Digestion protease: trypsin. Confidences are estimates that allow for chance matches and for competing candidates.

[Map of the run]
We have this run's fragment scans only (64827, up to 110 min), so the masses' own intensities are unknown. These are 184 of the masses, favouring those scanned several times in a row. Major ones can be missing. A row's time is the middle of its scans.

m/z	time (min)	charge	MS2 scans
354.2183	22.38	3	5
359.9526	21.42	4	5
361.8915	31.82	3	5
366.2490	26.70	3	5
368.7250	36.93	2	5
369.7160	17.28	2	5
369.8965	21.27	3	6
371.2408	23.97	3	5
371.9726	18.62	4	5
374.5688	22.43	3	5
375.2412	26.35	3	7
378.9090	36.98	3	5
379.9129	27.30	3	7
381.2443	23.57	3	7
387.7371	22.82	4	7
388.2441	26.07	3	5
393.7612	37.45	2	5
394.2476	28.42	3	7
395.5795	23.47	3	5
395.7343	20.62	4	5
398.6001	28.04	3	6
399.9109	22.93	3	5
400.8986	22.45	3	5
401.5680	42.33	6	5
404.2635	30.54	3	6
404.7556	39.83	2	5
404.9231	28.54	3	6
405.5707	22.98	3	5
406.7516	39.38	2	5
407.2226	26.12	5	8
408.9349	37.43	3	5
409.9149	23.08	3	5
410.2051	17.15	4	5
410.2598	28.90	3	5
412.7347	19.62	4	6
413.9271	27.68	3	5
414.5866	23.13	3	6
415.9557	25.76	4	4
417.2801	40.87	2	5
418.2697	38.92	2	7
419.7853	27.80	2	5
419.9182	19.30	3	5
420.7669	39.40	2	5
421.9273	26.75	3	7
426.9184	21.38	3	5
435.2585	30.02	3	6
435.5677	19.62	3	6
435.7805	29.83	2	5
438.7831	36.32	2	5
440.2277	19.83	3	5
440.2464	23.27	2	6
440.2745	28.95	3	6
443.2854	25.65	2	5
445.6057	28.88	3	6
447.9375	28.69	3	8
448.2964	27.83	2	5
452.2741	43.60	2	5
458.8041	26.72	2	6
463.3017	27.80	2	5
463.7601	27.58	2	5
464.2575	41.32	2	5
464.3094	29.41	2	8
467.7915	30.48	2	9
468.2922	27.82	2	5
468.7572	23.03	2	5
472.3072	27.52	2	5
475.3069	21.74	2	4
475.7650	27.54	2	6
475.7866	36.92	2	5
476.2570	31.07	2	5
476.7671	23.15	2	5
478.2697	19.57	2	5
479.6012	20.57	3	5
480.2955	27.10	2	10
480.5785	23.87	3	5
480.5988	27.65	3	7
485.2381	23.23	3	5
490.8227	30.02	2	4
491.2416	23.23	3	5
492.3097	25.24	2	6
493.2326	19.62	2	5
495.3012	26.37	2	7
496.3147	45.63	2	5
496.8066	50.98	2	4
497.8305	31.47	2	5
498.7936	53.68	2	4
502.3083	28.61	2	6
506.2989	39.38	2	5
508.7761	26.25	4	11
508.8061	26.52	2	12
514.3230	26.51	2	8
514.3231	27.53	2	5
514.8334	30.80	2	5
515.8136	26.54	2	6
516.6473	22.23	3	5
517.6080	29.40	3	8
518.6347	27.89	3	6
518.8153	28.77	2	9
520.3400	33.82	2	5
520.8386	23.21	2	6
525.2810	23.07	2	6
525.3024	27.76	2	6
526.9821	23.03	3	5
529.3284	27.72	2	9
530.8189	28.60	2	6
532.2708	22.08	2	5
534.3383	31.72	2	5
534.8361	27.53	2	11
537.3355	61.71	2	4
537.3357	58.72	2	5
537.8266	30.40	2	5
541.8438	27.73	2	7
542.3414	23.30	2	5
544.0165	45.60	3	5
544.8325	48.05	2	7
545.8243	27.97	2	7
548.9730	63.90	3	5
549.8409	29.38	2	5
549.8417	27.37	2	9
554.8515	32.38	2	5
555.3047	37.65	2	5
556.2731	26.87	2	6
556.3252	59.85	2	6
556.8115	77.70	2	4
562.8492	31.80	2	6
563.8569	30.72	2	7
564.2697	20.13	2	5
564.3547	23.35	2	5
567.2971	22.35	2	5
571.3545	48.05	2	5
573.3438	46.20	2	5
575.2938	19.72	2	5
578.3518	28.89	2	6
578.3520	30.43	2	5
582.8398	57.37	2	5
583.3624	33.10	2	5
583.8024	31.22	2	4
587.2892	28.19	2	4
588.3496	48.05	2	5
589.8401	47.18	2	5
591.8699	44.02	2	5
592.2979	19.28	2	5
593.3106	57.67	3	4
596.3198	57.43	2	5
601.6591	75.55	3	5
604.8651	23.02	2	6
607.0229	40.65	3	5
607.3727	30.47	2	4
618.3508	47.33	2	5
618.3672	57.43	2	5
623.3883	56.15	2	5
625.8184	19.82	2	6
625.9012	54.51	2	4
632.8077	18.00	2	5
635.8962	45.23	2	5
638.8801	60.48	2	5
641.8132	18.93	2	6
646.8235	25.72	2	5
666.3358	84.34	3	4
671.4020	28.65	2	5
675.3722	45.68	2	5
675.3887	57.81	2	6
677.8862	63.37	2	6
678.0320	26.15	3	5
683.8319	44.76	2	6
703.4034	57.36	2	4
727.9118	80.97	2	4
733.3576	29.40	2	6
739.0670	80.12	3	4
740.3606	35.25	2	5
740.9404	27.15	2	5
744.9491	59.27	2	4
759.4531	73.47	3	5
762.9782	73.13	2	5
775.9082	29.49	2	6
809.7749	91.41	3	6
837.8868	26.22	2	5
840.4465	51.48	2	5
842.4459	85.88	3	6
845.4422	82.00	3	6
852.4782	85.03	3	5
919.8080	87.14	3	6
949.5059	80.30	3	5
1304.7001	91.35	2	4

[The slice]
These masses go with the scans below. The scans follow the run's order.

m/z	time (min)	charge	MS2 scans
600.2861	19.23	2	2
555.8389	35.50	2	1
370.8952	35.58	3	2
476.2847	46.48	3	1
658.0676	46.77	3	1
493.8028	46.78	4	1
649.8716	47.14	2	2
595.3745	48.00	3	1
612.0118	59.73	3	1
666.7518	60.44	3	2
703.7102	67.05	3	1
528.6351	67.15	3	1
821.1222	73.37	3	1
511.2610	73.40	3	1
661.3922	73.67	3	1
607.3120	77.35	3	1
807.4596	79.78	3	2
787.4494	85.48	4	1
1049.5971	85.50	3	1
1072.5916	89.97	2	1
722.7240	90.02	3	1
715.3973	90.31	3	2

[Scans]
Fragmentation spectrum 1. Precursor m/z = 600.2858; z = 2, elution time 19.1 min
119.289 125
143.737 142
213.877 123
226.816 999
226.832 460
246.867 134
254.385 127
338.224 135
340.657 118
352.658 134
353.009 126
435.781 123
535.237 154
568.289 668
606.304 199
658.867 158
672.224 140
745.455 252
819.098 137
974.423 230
Rank 1: no confident match

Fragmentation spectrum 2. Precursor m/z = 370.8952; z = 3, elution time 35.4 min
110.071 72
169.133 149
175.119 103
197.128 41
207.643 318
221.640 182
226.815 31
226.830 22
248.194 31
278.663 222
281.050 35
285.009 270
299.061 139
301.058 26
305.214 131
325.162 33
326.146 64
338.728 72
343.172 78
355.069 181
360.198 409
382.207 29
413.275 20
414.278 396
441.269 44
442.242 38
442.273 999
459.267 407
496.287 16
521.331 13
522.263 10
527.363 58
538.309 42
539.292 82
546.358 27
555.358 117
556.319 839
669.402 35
Rank 1: [TMTpro]-HLPVGQR (very strong, 99%)
Interpreted peaks: 175.119 = y1, 360.198 = y3, 459.267 = y4, 556.319 = y5, 278.663 = y5++, 669.402 = y6, 442.273 = b1, 221.640 = b1++, 555.358 = b2, 343.172 = y3-NH3, 442.242 = y4-NH3, 539.292 = y5-NH3, 414.278 = a1, 527.363 = a2, 169.133 = PV-CO internal, 197.128 = PV internal, 382.207 = PVGQ internal, 110.071 = immonium H, 305.214 = whole tag

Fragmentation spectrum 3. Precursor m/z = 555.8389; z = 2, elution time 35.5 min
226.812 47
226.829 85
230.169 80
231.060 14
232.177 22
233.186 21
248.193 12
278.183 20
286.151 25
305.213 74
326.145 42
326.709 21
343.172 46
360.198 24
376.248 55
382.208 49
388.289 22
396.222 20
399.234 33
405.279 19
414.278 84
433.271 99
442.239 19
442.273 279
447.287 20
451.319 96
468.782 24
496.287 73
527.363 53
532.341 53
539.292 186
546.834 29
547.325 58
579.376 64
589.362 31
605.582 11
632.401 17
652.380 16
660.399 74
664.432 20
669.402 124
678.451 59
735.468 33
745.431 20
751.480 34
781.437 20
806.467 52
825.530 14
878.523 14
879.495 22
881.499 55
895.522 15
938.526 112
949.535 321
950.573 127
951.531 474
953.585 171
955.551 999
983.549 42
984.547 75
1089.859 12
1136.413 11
Same neutral mass as scan 2, in a different charge state and at about the same time. The peaks in common include that scan's b1, y3 and y6.
Rank 1: [TMTpro]-HLPVGQR (moderate, 70%)
Interpreted peaks: 360.198 = y3, 669.402 = y6, 442.273 = b1, 751.480 = b4, 468.782 = b6++, 286.151 = y2-NH3, 343.172 = y3-NH3, 442.239 = y4-NH3, 539.292 = y5-NH3, 652.380 = y6-NH3, 414.278 = a1, 527.363 = a2, 546.834 = p-H2O++, 547.325 = p-NH3++, 382.208 = PVGQ internal, 305.213 = whole tag

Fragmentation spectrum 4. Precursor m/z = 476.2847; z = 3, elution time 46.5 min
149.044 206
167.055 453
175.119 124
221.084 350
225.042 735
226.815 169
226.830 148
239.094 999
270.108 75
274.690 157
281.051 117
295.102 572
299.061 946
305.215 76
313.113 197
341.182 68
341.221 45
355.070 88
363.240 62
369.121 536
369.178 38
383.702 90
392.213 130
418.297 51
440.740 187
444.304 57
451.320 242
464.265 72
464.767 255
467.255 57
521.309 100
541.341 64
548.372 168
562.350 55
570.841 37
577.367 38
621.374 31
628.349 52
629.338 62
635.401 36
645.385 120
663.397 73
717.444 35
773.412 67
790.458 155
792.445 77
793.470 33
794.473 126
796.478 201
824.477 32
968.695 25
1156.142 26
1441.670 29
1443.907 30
Rank 1: [TMTpro]-LGSTESPK[TMTpro] (strong, 90%)
Interpreted peaks: 451.320 = y1, 548.372 = y2, 274.690 = y2++, 635.401 = y3, 418.297 = b1, 562.350 = b3, 663.397 = b4, 792.445 = b5, 645.385 = b4-H2O, 305.215 = whole tag

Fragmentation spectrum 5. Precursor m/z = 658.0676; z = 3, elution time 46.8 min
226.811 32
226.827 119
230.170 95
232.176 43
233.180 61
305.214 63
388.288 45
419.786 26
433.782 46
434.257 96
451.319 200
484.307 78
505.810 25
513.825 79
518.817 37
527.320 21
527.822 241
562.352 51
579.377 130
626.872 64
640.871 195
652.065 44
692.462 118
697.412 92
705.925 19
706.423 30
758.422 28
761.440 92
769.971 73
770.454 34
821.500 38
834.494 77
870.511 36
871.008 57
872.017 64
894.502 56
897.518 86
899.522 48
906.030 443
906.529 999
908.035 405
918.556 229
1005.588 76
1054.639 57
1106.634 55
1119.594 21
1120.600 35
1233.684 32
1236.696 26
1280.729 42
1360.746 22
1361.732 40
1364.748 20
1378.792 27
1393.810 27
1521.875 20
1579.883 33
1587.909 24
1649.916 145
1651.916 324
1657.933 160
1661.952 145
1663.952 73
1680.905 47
Rank 1: [TMTpro]-EK[TMTpro]TSPELQK[TMTpro] (very strong, 99%)
Interpreted peaks: 451.319 = y1, 579.377 = y2, 692.462 = y3, 821.500 = y4, 918.556 = y5, 1005.588 = y6, 1106.634 = y7, 769.971 = y8++, 434.257 = b1, 433.782 = b2++, 484.307 = b3++, 1054.639 = b4, 527.822 = b4++, 1280.729 = b6, 640.871 = b6++, 1393.810 = b7, 697.412 = b7++, 1521.875 = b8, 761.440 = b8++, 562.352 = y2-NH3, 518.817 = b4-H2O++, 652.065 = p-H2O+++, 305.214 = whole tag

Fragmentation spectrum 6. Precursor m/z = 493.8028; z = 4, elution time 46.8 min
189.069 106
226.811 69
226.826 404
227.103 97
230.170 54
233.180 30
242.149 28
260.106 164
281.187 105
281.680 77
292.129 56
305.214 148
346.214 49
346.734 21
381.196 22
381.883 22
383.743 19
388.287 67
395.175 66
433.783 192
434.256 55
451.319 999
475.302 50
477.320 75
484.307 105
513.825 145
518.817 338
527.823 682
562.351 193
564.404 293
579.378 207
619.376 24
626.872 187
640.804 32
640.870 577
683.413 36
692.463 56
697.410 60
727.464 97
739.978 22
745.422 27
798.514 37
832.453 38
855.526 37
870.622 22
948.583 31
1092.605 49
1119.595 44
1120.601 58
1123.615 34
The same neutral mass as scan 5, in a different charge state and at about the same time. Recurring here: that scan's b2++, b3++, b4++, b6++, b7++, y1, y2 and y3.
Rank 1: [TMTpro]-EK[TMTpro]TSPELQK[TMTpro] (very strong, 99%)
Interpreted peaks: 451.319 = y1, 579.378 = y2, 692.463 = y3, 346.734 = y3++, 434.256 = b1, 433.783 = b2++, 484.307 = b3++, 527.823 = b4++, 640.870 = b6++, 697.410 = b7++, 562.351 = y2-NH3, 281.680 = y2-NH3++, 475.302 = b3-H2O++, 518.817 = b4-H2O++, 227.103 = PE internal, 242.149 = LQ internal, 305.214 = whole tag

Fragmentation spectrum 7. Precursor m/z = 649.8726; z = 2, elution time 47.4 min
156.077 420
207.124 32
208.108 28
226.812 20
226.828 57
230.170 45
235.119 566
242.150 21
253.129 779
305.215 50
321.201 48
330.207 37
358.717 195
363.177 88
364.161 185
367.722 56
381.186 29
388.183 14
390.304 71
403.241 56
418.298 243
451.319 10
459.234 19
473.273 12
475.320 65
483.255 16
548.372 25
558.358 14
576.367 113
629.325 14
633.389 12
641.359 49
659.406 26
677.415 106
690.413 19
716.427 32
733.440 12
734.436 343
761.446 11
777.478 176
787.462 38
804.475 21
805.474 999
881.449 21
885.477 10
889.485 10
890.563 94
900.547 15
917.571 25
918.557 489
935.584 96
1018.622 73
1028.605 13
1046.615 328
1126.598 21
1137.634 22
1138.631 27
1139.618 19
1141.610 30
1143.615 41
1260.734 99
Rank 1: [TMTpro]-IGTTGAIQPH (very strong, 99%)
Interpreted peaks: 156.077 = y1, 253.129 = y2, 381.186 = y3, 881.449 = y9, 418.298 = b1, 475.320 = b2, 576.367 = b3, 677.415 = b4, 734.436 = b5, 805.474 = b6, 918.557 = b7, 1046.615 = b8, 235.119 = y2-H2O, 363.177 = y3-H2O, 364.161 = y3-NH3, 558.358 = b3-H2O, 659.406 = b4-H2O, 716.427 = b5-H2O, 787.462 = b6-H2O, 900.547 = b7-H2O, 1028.605 = b8-H2O, 390.304 = a1, 548.372 = a3, 777.478 = a6, 890.563 = a7, 1018.622 = a8, 641.359 = p-NH3++, 242.150 = IQ internal, 305.215 = whole tag

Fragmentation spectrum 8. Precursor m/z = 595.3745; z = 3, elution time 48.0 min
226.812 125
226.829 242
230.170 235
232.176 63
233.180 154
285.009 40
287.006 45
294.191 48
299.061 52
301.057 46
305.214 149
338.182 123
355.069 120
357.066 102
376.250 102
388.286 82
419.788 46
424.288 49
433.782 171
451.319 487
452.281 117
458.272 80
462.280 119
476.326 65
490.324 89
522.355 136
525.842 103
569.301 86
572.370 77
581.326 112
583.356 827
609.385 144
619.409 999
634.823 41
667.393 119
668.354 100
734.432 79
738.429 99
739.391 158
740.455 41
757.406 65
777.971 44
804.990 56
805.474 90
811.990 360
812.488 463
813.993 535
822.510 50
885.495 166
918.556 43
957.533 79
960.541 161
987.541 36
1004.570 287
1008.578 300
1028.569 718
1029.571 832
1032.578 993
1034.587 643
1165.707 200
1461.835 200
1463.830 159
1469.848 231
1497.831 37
Rank 1: [TMTpro]-EIAK[TMTpro]DPAK[TMTpro] (strong, 90%); else [TMTpro]-EIK[TMTpro]ADPAK[TMTpro] (very weak, 5%)
The peaks leave doubt about the order of one residue pair.
Interpreted peaks for the first candidate: 451.319 = y1, 522.355 = y2, 619.409 = y3, 734.432 = y4, 525.842 = b4++, 1165.707 = b5, 583.356 = b5++, 305.214 = whole tag

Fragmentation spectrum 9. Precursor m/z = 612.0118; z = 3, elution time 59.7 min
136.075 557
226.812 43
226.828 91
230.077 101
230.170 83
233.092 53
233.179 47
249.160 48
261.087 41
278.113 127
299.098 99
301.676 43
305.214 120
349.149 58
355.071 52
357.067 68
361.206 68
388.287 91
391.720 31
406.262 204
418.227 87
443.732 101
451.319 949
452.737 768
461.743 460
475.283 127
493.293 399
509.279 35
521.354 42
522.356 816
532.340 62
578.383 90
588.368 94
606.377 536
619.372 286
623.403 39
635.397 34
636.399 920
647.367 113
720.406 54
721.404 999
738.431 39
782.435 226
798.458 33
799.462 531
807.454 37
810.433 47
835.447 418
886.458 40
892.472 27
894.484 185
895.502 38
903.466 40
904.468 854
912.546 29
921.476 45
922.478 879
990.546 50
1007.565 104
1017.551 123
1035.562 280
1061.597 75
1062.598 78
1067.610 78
Rank 1: [TMTpro]-TSLDNSLYNAK[TMTpro] (very strong, 99%)
Interpreted peaks: 451.319 = y1, 522.356 = y2, 636.399 = y3, 799.462 = y4, 912.546 = y5, 406.262 = b1, 493.293 = b2, 606.377 = b3, 721.404 = b4, 835.447 = b5, 922.478 = b6, 1035.562 = b7, 619.372 = y3-NH3, 782.435 = y4-NH3, 391.720 = y4-NH3++, 475.283 = b2-H2O, 588.368 = b3-H2O, 904.468 = b6-H2O, 1017.551 = b7-H2O, 578.383 = a3, 807.454 = a5, 894.484 = a6, 1007.565 = a7, 230.077 = DN internal, 278.113 = YN internal, 349.149 = YNA internal, 136.075 = immonium Y, 305.214 = whole tag

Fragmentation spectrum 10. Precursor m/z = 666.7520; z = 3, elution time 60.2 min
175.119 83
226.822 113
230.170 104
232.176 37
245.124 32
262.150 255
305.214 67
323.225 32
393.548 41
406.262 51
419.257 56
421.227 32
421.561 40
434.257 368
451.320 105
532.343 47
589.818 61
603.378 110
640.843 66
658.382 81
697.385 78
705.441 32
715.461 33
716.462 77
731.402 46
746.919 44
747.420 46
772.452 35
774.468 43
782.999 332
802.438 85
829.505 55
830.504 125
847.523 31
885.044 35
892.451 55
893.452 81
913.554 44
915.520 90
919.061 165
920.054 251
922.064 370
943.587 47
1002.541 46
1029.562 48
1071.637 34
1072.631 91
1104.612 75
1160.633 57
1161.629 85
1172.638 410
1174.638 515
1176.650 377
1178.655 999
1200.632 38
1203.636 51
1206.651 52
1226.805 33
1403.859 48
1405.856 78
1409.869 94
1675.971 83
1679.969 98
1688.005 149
Rank 1: [TMTpro]-EPQLTELK[TMTpro]K[TMTpro] (strong, 90%)
Interpreted peaks: 451.320 = y1, 1226.805 = y5, 782.999 = y8++, 434.257 = b1, 772.452 = b4, 1002.541 = b6, 774.468 = b8++, 406.262 = a1, 305.214 = whole tag
Probable second peptide in the scan: [TMTpro]-NLALNIESR, charge 2, m/z 667.39; its peaks: 175.119 = y1, 262.150 = y2, 532.343 = b2, 603.378 = b3, 716.462 = b4, 731.402 = y6, 802.438 = y7, 830.504 = b5, 915.520 = y8, 943.587 = b6, 1072.631 = b7

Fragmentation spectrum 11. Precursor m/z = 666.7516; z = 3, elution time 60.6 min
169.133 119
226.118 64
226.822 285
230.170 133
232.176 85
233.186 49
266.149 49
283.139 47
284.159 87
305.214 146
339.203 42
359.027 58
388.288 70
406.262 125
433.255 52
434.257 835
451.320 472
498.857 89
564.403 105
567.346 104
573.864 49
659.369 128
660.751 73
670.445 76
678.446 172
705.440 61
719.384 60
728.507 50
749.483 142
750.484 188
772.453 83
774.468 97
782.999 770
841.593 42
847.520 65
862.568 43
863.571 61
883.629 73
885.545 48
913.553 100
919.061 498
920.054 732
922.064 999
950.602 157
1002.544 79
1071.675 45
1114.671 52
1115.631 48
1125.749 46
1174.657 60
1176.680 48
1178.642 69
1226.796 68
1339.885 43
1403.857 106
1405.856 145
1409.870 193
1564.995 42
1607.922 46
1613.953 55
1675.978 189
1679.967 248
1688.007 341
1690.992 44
The same precursor as scan 10 and at about the same time. The peaks in common include that scan's b1, b4, b6, b8++, y1, y5 and y8++.
Rank 1: [TMTpro]-EPQLTELK[TMTpro]K[TMTpro] (very strong, 99%)
Interpreted peaks: 451.320 = y1, 883.629 = y2, 498.857 = y3++, 1125.749 = y4, 1226.796 = y5, 1339.885 = y6, 670.445 = y6++, 1564.995 = y8, 782.999 = y8++, 434.257 = b1, 659.369 = b3, 772.453 = b4, 1002.544 = b6, 1115.631 = b7, 774.468 = b8++, 406.262 = a1, 660.751 = p-H2O+++, 339.203 = PQL internal, 305.214 = whole tag

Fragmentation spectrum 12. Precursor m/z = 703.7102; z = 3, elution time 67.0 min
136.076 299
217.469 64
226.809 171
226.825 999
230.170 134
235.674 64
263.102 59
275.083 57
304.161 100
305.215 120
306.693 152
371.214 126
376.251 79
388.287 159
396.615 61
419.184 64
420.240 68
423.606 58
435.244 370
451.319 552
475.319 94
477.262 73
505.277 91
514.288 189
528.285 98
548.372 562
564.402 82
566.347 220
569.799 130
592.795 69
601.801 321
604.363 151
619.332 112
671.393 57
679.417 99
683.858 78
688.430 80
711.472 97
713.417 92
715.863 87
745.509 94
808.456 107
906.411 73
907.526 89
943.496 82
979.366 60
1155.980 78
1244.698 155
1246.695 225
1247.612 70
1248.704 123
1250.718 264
Rank 1: [TMTpro]-GLHEAGWM[Oxidation]VEMPK[TMTpro] (very strong, 99%)
Interpreted peaks: 451.319 = y1, 548.372 = y2, 679.417 = y3, 808.456 = y4, 907.526 = y5, 475.319 = b2, 306.693 = b3++, 371.214 = b4++, 435.244 = b6++, 528.285 = b7++, 601.801 = b8++, 715.863 = b10++, 592.795 = b8-H2O++, 305.215 = whole tag

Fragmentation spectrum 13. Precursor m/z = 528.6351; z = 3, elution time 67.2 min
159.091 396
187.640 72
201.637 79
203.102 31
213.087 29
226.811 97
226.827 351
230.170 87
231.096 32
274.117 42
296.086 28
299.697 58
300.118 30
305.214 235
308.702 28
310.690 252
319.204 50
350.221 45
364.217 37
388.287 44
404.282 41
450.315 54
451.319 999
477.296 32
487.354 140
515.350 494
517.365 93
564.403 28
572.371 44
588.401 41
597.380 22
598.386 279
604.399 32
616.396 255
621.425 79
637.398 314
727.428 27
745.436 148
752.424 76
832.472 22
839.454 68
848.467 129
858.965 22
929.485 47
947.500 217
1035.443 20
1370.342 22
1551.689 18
Rank 1: [TMTpro]-PLTESDWK[TMTpro] (very strong, 99%)
Interpreted peaks: 451.319 = y1, 637.398 = y2, 319.204 = y2++, 752.424 = y3, 839.454 = y4, 515.350 = b2, 616.396 = b3, 745.436 = b4, 832.472 = b5, 947.500 = b6, 310.690 = y2-NH3++, 598.386 = b3-H2O, 727.428 = b4-H2O, 929.485 = b6-H2O, 487.354 = a2, 588.401 = a3, 203.102 = TE-CO internal, 213.087 = TE-H2O internal, 231.096 = TE internal, 159.091 = immonium W, 305.214 = whole tag

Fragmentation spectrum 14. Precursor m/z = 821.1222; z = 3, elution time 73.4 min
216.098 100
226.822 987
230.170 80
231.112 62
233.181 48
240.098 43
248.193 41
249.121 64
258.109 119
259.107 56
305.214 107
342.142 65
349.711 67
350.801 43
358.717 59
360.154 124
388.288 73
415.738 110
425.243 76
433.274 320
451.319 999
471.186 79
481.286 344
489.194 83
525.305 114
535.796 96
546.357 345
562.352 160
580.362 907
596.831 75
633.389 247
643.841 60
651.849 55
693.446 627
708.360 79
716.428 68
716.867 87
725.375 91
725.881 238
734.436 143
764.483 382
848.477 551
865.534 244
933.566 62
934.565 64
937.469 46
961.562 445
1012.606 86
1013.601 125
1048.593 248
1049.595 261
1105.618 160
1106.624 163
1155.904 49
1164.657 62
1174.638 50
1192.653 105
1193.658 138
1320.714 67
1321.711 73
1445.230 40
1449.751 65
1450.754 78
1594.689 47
Rank 1: [TMTpro]-QLSTNLSGSQEFTALEK[TMTpro] (very strong, 99%)
Interpreted peaks: 451.319 = y1, 580.362 = y2, 693.446 = y3, 764.483 = y4, 865.534 = y5, 1012.606 = y6, 433.274 = b1, 546.357 = b2, 633.389 = b3, 734.436 = b4, 848.477 = b5, 961.562 = b6, 1048.593 = b7, 1105.618 = b8, 1192.653 = b9, 1320.714 = b10, 1449.751 = b11, 562.352 = y2-H2O, 716.428 = b4-H2O, 1174.638 = b9-H2O, 933.566 = a6, 1164.657 = a9, 216.098 = TN internal, 231.112 = FT-H2O internal, 240.098 = QE-H2O internal, 249.121 = FT internal, 258.109 = QE internal, 360.154 = SGSQ internal, 305.214 = whole tag, 934.565 = a6 M+1, 1049.595 = b7 M+1, 1106.624 = b8 M+1, 1193.658 = b9 M+1, 1321.711 = b10 M+1, 1450.754 = b11 M+1

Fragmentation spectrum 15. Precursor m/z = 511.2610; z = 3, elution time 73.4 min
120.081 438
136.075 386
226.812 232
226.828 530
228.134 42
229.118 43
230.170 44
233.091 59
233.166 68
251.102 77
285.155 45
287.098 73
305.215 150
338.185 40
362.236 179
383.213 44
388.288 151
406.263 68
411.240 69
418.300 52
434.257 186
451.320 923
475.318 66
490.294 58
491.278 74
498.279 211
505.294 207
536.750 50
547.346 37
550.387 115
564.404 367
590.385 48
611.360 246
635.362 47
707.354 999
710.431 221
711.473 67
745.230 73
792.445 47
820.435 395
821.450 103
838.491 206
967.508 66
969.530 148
Rank 1: not identified

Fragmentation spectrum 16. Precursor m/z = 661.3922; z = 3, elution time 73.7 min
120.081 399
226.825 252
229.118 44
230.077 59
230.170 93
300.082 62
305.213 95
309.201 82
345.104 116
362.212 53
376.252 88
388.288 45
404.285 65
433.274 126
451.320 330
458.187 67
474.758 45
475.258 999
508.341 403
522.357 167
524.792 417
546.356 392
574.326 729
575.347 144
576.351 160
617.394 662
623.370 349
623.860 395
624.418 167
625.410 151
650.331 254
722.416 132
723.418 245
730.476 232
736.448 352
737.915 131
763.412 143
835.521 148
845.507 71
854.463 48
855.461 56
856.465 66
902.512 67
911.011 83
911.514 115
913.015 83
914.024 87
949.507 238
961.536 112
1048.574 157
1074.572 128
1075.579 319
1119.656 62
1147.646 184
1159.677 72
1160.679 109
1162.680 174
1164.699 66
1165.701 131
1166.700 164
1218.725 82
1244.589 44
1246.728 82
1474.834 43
Rank 1: [TMTpro]-REMLDVVVIDGK[TMTpro] (very strong, 99%)
Interpreted peaks: 451.320 = y1, 508.341 = y2, 623.370 = y3, 736.448 = y4, 835.521 = y5, 949.507 = b5, 475.258 = b5++, 1048.574 = b6, 524.792 = b6++, 1147.646 = b7, 574.326 = b7++, 623.860 = b8++, 1474.834 = b10, 737.915 = b10++, 1119.656 = a7, 229.118 = LD internal, 305.213 = whole tag

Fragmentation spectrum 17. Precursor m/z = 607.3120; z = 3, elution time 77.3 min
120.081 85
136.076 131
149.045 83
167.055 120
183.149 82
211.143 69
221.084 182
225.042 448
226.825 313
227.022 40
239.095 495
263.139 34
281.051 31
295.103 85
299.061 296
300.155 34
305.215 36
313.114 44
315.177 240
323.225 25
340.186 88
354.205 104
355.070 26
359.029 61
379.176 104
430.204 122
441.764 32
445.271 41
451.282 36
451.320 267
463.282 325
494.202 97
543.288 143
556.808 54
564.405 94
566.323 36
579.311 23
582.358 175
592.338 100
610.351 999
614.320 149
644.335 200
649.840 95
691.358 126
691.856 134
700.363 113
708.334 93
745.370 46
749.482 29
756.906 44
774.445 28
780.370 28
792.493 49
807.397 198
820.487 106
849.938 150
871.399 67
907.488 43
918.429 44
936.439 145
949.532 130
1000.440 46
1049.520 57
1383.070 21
Rank 1: [TMTpro]-GTFPLEYTLDGM[Oxidation]R (very strong, 99%)
Interpreted peaks: 379.176 = y3, 494.202 = y4, 708.334 = y6, 871.399 = y7, 1000.440 = y8, 463.282 = b2, 610.351 = b3, 820.487 = b5, 949.532 = b6, 315.177 = y3-CH4SO, 430.204 = y4-CH4SO, 239.095 = y4-NH3++, 543.288 = y5-CH4SO, 644.335 = y6-CH4SO, 807.397 = y7-CH4SO, 936.439 = y8-CH4SO, 1049.520 = y9-CH4SO, 445.271 = b2-H2O, 592.338 = b3-H2O, 582.358 = a3, 792.493 = a5, 340.186 = PLE internal, 120.081 = immonium F, 136.076 = immonium Y, 305.215 = whole tag

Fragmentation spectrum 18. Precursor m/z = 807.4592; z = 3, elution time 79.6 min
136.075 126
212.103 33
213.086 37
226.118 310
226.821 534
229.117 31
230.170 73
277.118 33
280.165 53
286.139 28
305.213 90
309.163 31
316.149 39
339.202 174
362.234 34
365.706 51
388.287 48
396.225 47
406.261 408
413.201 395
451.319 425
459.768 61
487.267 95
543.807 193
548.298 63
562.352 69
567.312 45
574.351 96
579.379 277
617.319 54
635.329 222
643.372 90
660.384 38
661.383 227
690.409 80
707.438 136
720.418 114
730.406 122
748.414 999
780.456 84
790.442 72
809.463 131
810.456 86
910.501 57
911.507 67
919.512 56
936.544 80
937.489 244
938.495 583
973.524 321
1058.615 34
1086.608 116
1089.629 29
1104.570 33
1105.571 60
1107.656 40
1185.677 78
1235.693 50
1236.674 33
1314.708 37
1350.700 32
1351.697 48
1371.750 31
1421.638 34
Rank 1: [TMTpro]-NESLPQLVEGLQTQQK[TMTpro] (very strong, 99%)
Interpreted peaks: 451.319 = y1, 579.379 = y2, 707.438 = y3, 936.544 = y5, 1235.693 = y8, 548.298 = b2, 635.329 = b3, 748.414 = b4, 973.524 = b6, 1086.608 = b7, 1185.677 = b8, 1314.708 = b9, 1371.750 = b10, 562.352 = y2-NH3, 690.409 = y3-NH3, 919.512 = y5-NH3, 459.768 = y5-H2O++, 1089.629 = y7-NH3, 617.319 = b3-H2O, 730.406 = b4-H2O, 720.418 = a4, 1058.615 = a7, 286.139 = VEG internal, 339.202 = LPQ internal, 567.312 = PQLVE internal, 305.213 = whole tag

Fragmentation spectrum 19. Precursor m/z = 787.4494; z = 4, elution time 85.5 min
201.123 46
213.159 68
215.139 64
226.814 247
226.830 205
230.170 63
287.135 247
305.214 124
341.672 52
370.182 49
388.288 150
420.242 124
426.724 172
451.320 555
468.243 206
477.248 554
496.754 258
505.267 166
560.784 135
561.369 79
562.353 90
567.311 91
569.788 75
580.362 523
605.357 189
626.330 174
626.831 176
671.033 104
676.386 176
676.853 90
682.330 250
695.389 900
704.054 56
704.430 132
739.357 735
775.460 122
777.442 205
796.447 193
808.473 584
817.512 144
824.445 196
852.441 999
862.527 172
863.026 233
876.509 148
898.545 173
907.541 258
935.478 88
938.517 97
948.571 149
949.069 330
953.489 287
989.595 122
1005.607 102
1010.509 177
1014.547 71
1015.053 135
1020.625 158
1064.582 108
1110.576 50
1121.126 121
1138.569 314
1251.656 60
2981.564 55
Rank 1: [TMTpro]-DFDGLTGQLTAGK[TMTpro]DVLVLDEK[TMTpro] (very strong, 99%)
Interpreted peaks: 451.320 = y1, 580.362 = y2, 695.389 = y3, 808.473 = y4, 907.541 = y5, 1020.625 = y6, 862.527 = y10++, 948.571 = y12++, 420.242 = b1, 567.311 = b2, 682.330 = b3, 739.357 = b4, 852.441 = b5, 953.489 = b6, 1010.509 = b7, 1138.569 = b8, 1251.656 = b9, 1014.547 = b14++, 562.353 = y2-H2O, 935.478 = b6-H2O, 824.445 = a5, 1110.576 = a8, 213.159 = VL internal, 215.139 = LT internal, 287.135 = TGQ internal, 561.369 = AGK[TMTpro] internal, 605.357 = GK[TMTpro]D internal, 704.430 = GK[TMTpro]DV internal, 305.214 = whole tag, 863.026 = y10++ M+1, 949.069 = y12++ M+1, 1015.053 = b14++ M+1

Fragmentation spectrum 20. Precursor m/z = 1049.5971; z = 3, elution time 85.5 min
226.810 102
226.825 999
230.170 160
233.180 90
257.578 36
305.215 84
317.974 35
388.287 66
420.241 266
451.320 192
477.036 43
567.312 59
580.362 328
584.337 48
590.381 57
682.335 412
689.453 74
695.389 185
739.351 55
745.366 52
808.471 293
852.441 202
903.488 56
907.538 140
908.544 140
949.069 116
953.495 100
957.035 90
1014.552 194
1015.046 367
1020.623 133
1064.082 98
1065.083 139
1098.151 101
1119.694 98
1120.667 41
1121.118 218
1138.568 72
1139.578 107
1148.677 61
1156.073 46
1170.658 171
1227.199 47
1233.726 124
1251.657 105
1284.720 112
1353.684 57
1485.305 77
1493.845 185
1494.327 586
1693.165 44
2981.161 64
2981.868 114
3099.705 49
The same neutral mass as scan 19, in a different charge state and at about the same time. The peaks in common include that scan's b9, b14++, y1, y2, y3, y4, y5 and y6.
Rank 1: [TMTpro]-DFDGLTGQLTAGK[TMTpro]DVLVLDEK[TMTpro] (very strong, 99%)
Interpreted peaks: 451.320 = y1, 580.362 = y2, 695.389 = y3, 808.471 = y4, 907.538 = y5, 1020.623 = y6, 1119.694 = y7, 420.241 = b1, 567.312 = b2, 682.335 = b3, 739.351 = b4, 852.441 = b5, 953.495 = b6, 1138.568 = b8, 1251.657 = b9, 957.035 = b13++, 1014.552 = b14++, 1064.082 = b15++, 305.215 = whole tag, 908.544 = y5 M+1, 1015.046 = b14++ M+1

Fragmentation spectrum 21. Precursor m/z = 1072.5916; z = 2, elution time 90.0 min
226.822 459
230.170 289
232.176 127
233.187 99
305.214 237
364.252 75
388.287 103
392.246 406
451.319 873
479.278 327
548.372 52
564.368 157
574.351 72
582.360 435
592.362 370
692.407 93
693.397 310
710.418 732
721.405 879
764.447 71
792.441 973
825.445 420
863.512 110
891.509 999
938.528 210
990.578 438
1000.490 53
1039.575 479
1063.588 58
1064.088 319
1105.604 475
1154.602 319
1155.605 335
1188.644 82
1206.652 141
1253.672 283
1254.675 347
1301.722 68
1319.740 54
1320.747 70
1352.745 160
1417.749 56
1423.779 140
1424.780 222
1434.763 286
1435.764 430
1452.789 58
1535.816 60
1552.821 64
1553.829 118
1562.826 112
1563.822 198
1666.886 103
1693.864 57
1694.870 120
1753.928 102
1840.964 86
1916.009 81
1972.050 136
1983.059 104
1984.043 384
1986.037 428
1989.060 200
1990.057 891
Rank 1: [TMTpro]-SSLEAVVDTLDQMK[TMTpro] (very strong, 99%)
Interpreted peaks: 451.319 = y1, 582.360 = y2, 710.418 = y3, 825.445 = y4, 938.528 = y5, 1039.575 = y6, 1154.602 = y7, 1253.672 = y8, 1352.745 = y9, 1423.779 = y10, 1552.821 = y11, 392.246 = b1, 479.278 = b2, 592.362 = b3, 721.405 = b4, 792.441 = b5, 891.509 = b6, 990.578 = b7, 1105.604 = b8, 1206.652 = b9, 1319.740 = b10, 1434.763 = b11, 1562.826 = b12, 1693.864 = b13, 692.407 = y3-H2O, 693.397 = y3-NH3, 574.351 = b3-H2O, 1188.644 = b9-H2O, 1301.722 = b10-H2O, 364.252 = a1, 564.368 = a3, 764.447 = a5, 863.512 = a6, 1063.588 = p-H2O++, 305.214 = whole tag, 1155.605 = y7 M+1, 1254.675 = y8 M+1, 1320.747 = b10 M+1, 1424.780 = y10 M+1, 1435.764 = b11 M+1, 1553.829 = y11 M+1, 1563.822 = b12 M+1

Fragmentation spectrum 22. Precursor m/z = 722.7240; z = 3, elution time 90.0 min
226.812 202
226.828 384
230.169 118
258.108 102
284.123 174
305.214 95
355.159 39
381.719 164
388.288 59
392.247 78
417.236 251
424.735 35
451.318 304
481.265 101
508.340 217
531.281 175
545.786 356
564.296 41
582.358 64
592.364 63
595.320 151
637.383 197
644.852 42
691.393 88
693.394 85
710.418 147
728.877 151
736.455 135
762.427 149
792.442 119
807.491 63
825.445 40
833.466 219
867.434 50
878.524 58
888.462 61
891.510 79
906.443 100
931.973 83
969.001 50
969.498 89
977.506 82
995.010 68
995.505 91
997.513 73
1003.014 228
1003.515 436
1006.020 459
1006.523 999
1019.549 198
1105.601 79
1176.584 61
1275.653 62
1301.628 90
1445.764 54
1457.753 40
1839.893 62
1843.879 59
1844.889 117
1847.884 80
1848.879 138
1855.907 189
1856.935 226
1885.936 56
Relative to scan 21, the neutral mass is about 21.98 Da heavier. Shared peaks include that scan's b1, b3, b5, b6, b8, y1, y2 and y3. Shifted by that mass: scan 21's y7 to 1176.584, y8 to 1275.653, y10 to 1445.764.
Rank 1: [TMTpro]-SSLEAVVDTLDQMK[TMTpro] + a sodium ion in place of a proton (+21.982 Da) (site open) (strong, 90%)
Interpreted peaks: 451.318 = y1, 582.358 = y2, 710.418 = y3, 531.281 = y6++, 1176.584 = y7, 1275.653 = y8, 1445.764 = y10, 392.247 = b1, 592.364 = b3, 792.442 = b5, 891.510 = b6, 1105.601 = b8, 693.394 = y3-NH3, 305.214 = whole tag

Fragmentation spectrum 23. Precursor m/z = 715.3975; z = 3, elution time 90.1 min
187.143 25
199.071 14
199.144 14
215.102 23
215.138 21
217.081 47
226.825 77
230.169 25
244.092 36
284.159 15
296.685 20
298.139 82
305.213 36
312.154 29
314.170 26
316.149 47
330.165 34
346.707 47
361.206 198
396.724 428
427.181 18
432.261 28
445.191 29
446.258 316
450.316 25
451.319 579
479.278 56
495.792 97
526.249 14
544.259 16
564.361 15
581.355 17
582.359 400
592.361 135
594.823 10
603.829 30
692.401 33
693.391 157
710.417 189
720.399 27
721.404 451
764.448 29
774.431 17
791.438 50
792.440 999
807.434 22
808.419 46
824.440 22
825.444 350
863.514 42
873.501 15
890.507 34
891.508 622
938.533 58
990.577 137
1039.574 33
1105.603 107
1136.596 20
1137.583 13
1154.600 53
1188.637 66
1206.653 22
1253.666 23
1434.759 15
Same neutral mass as scan 21, in a different charge state and at about the same time. The peaks in common include scan 21's y1, y2, y3, y4, y5, y6, y7 and y8.
Rank 1: [TMTpro]-SSLEAVVDTLDQMK[TMTpro] (very strong, 99%)
Interpreted peaks: 451.319 = y1, 582.359 = y2, 710.417 = y3, 825.444 = y4, 938.533 = y5, 1039.574 = y6, 1154.600 = y7, 1253.666 = y8, 479.278 = b2, 592.361 = b3, 721.404 = b4, 792.440 = b5, 891.508 = b6, 990.577 = b7, 1105.603 = b8, 1206.653 = b9, 1434.759 = b11, 693.391 = y3-NH3, 807.434 = y4-H2O, 808.419 = y4-NH3, 1136.596 = y7-H2O, 1137.583 = y7-NH3, 774.431 = b5-H2O, 873.501 = b6-H2O, 1188.637 = b9-H2O, 564.361 = a3, 764.448 = a5, 863.514 = a6, 187.143 = TL-CO internal, 199.071 = DT-H2O internal, 199.144 = VV internal, 215.102 = VD internal, 215.138 = TL internal, 217.081 = DT internal, 244.092 = DQ internal, 298.139 = VDT-H2O internal, 312.154 = SLE-H2O internal, 314.170 = LEA internal, 316.149 = VDT internal, 330.165 = SLE internal, 445.191 = DTLD internal, 305.213 = whole tag

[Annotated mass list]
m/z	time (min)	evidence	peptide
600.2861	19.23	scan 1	no label
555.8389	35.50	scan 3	[TMTpro]-HLPVGQR (uncertain)
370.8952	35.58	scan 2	[TMTpro]-HLPVGQR
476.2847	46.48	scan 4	[TMTpro]-LGSTESPK[TMTpro]
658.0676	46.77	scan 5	[TMTpro]-EK[TMTpro]TSPELQK[TMTpro]
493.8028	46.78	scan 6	[TMTpro]-EK[TMTpro]TSPELQK[TMTpro]
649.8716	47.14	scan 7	[TMTpro]-IGTTGAIQPH
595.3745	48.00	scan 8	[TMTpro]-EIAK[TMTpro]DPAK[TMTpro]
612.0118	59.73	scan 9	[TMTpro]-TSLDNSLYNAK[TMTpro]
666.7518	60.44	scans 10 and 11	[TMTpro]-EPQLTELK[TMTpro]K[TMTpro]
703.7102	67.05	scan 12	[TMTpro]-GLHEAGWM[Oxidation]VEMPK[TMTpro]
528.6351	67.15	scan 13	[TMTpro]-PLTESDWK[TMTpro]
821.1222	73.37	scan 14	[TMTpro]-QLSTNLSGSQEFTALEK[TMTpro]
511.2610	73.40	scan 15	no label
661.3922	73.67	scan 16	[TMTpro]-REMLDVVVIDGK[TMTpro]
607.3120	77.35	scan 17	[TMTpro]-GTFPLEYTLDGM[Oxidation]R
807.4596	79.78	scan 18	[TMTpro]-NESLPQLVEGLQTQQK[TMTpro]
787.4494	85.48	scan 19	[TMTpro]-DFDGLTGQLTAGK[TMTpro]DVLVLDEK[TMTpro]
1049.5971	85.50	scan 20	[TMTpro]-DFDGLTGQLTAGK[TMTpro]DVLVLDEK[TMTpro]
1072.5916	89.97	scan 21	[TMTpro]-SSLEAVVDTLDQMK[TMTpro]
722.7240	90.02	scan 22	[TMTpro]-SSLEAVVDTLDQMK[TMTpro] with a sodium ion in place of a proton (+21.982 Da) (unlocalised)
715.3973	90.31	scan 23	[TMTpro]-SSLEAVVDTLDQMK[TMTpro]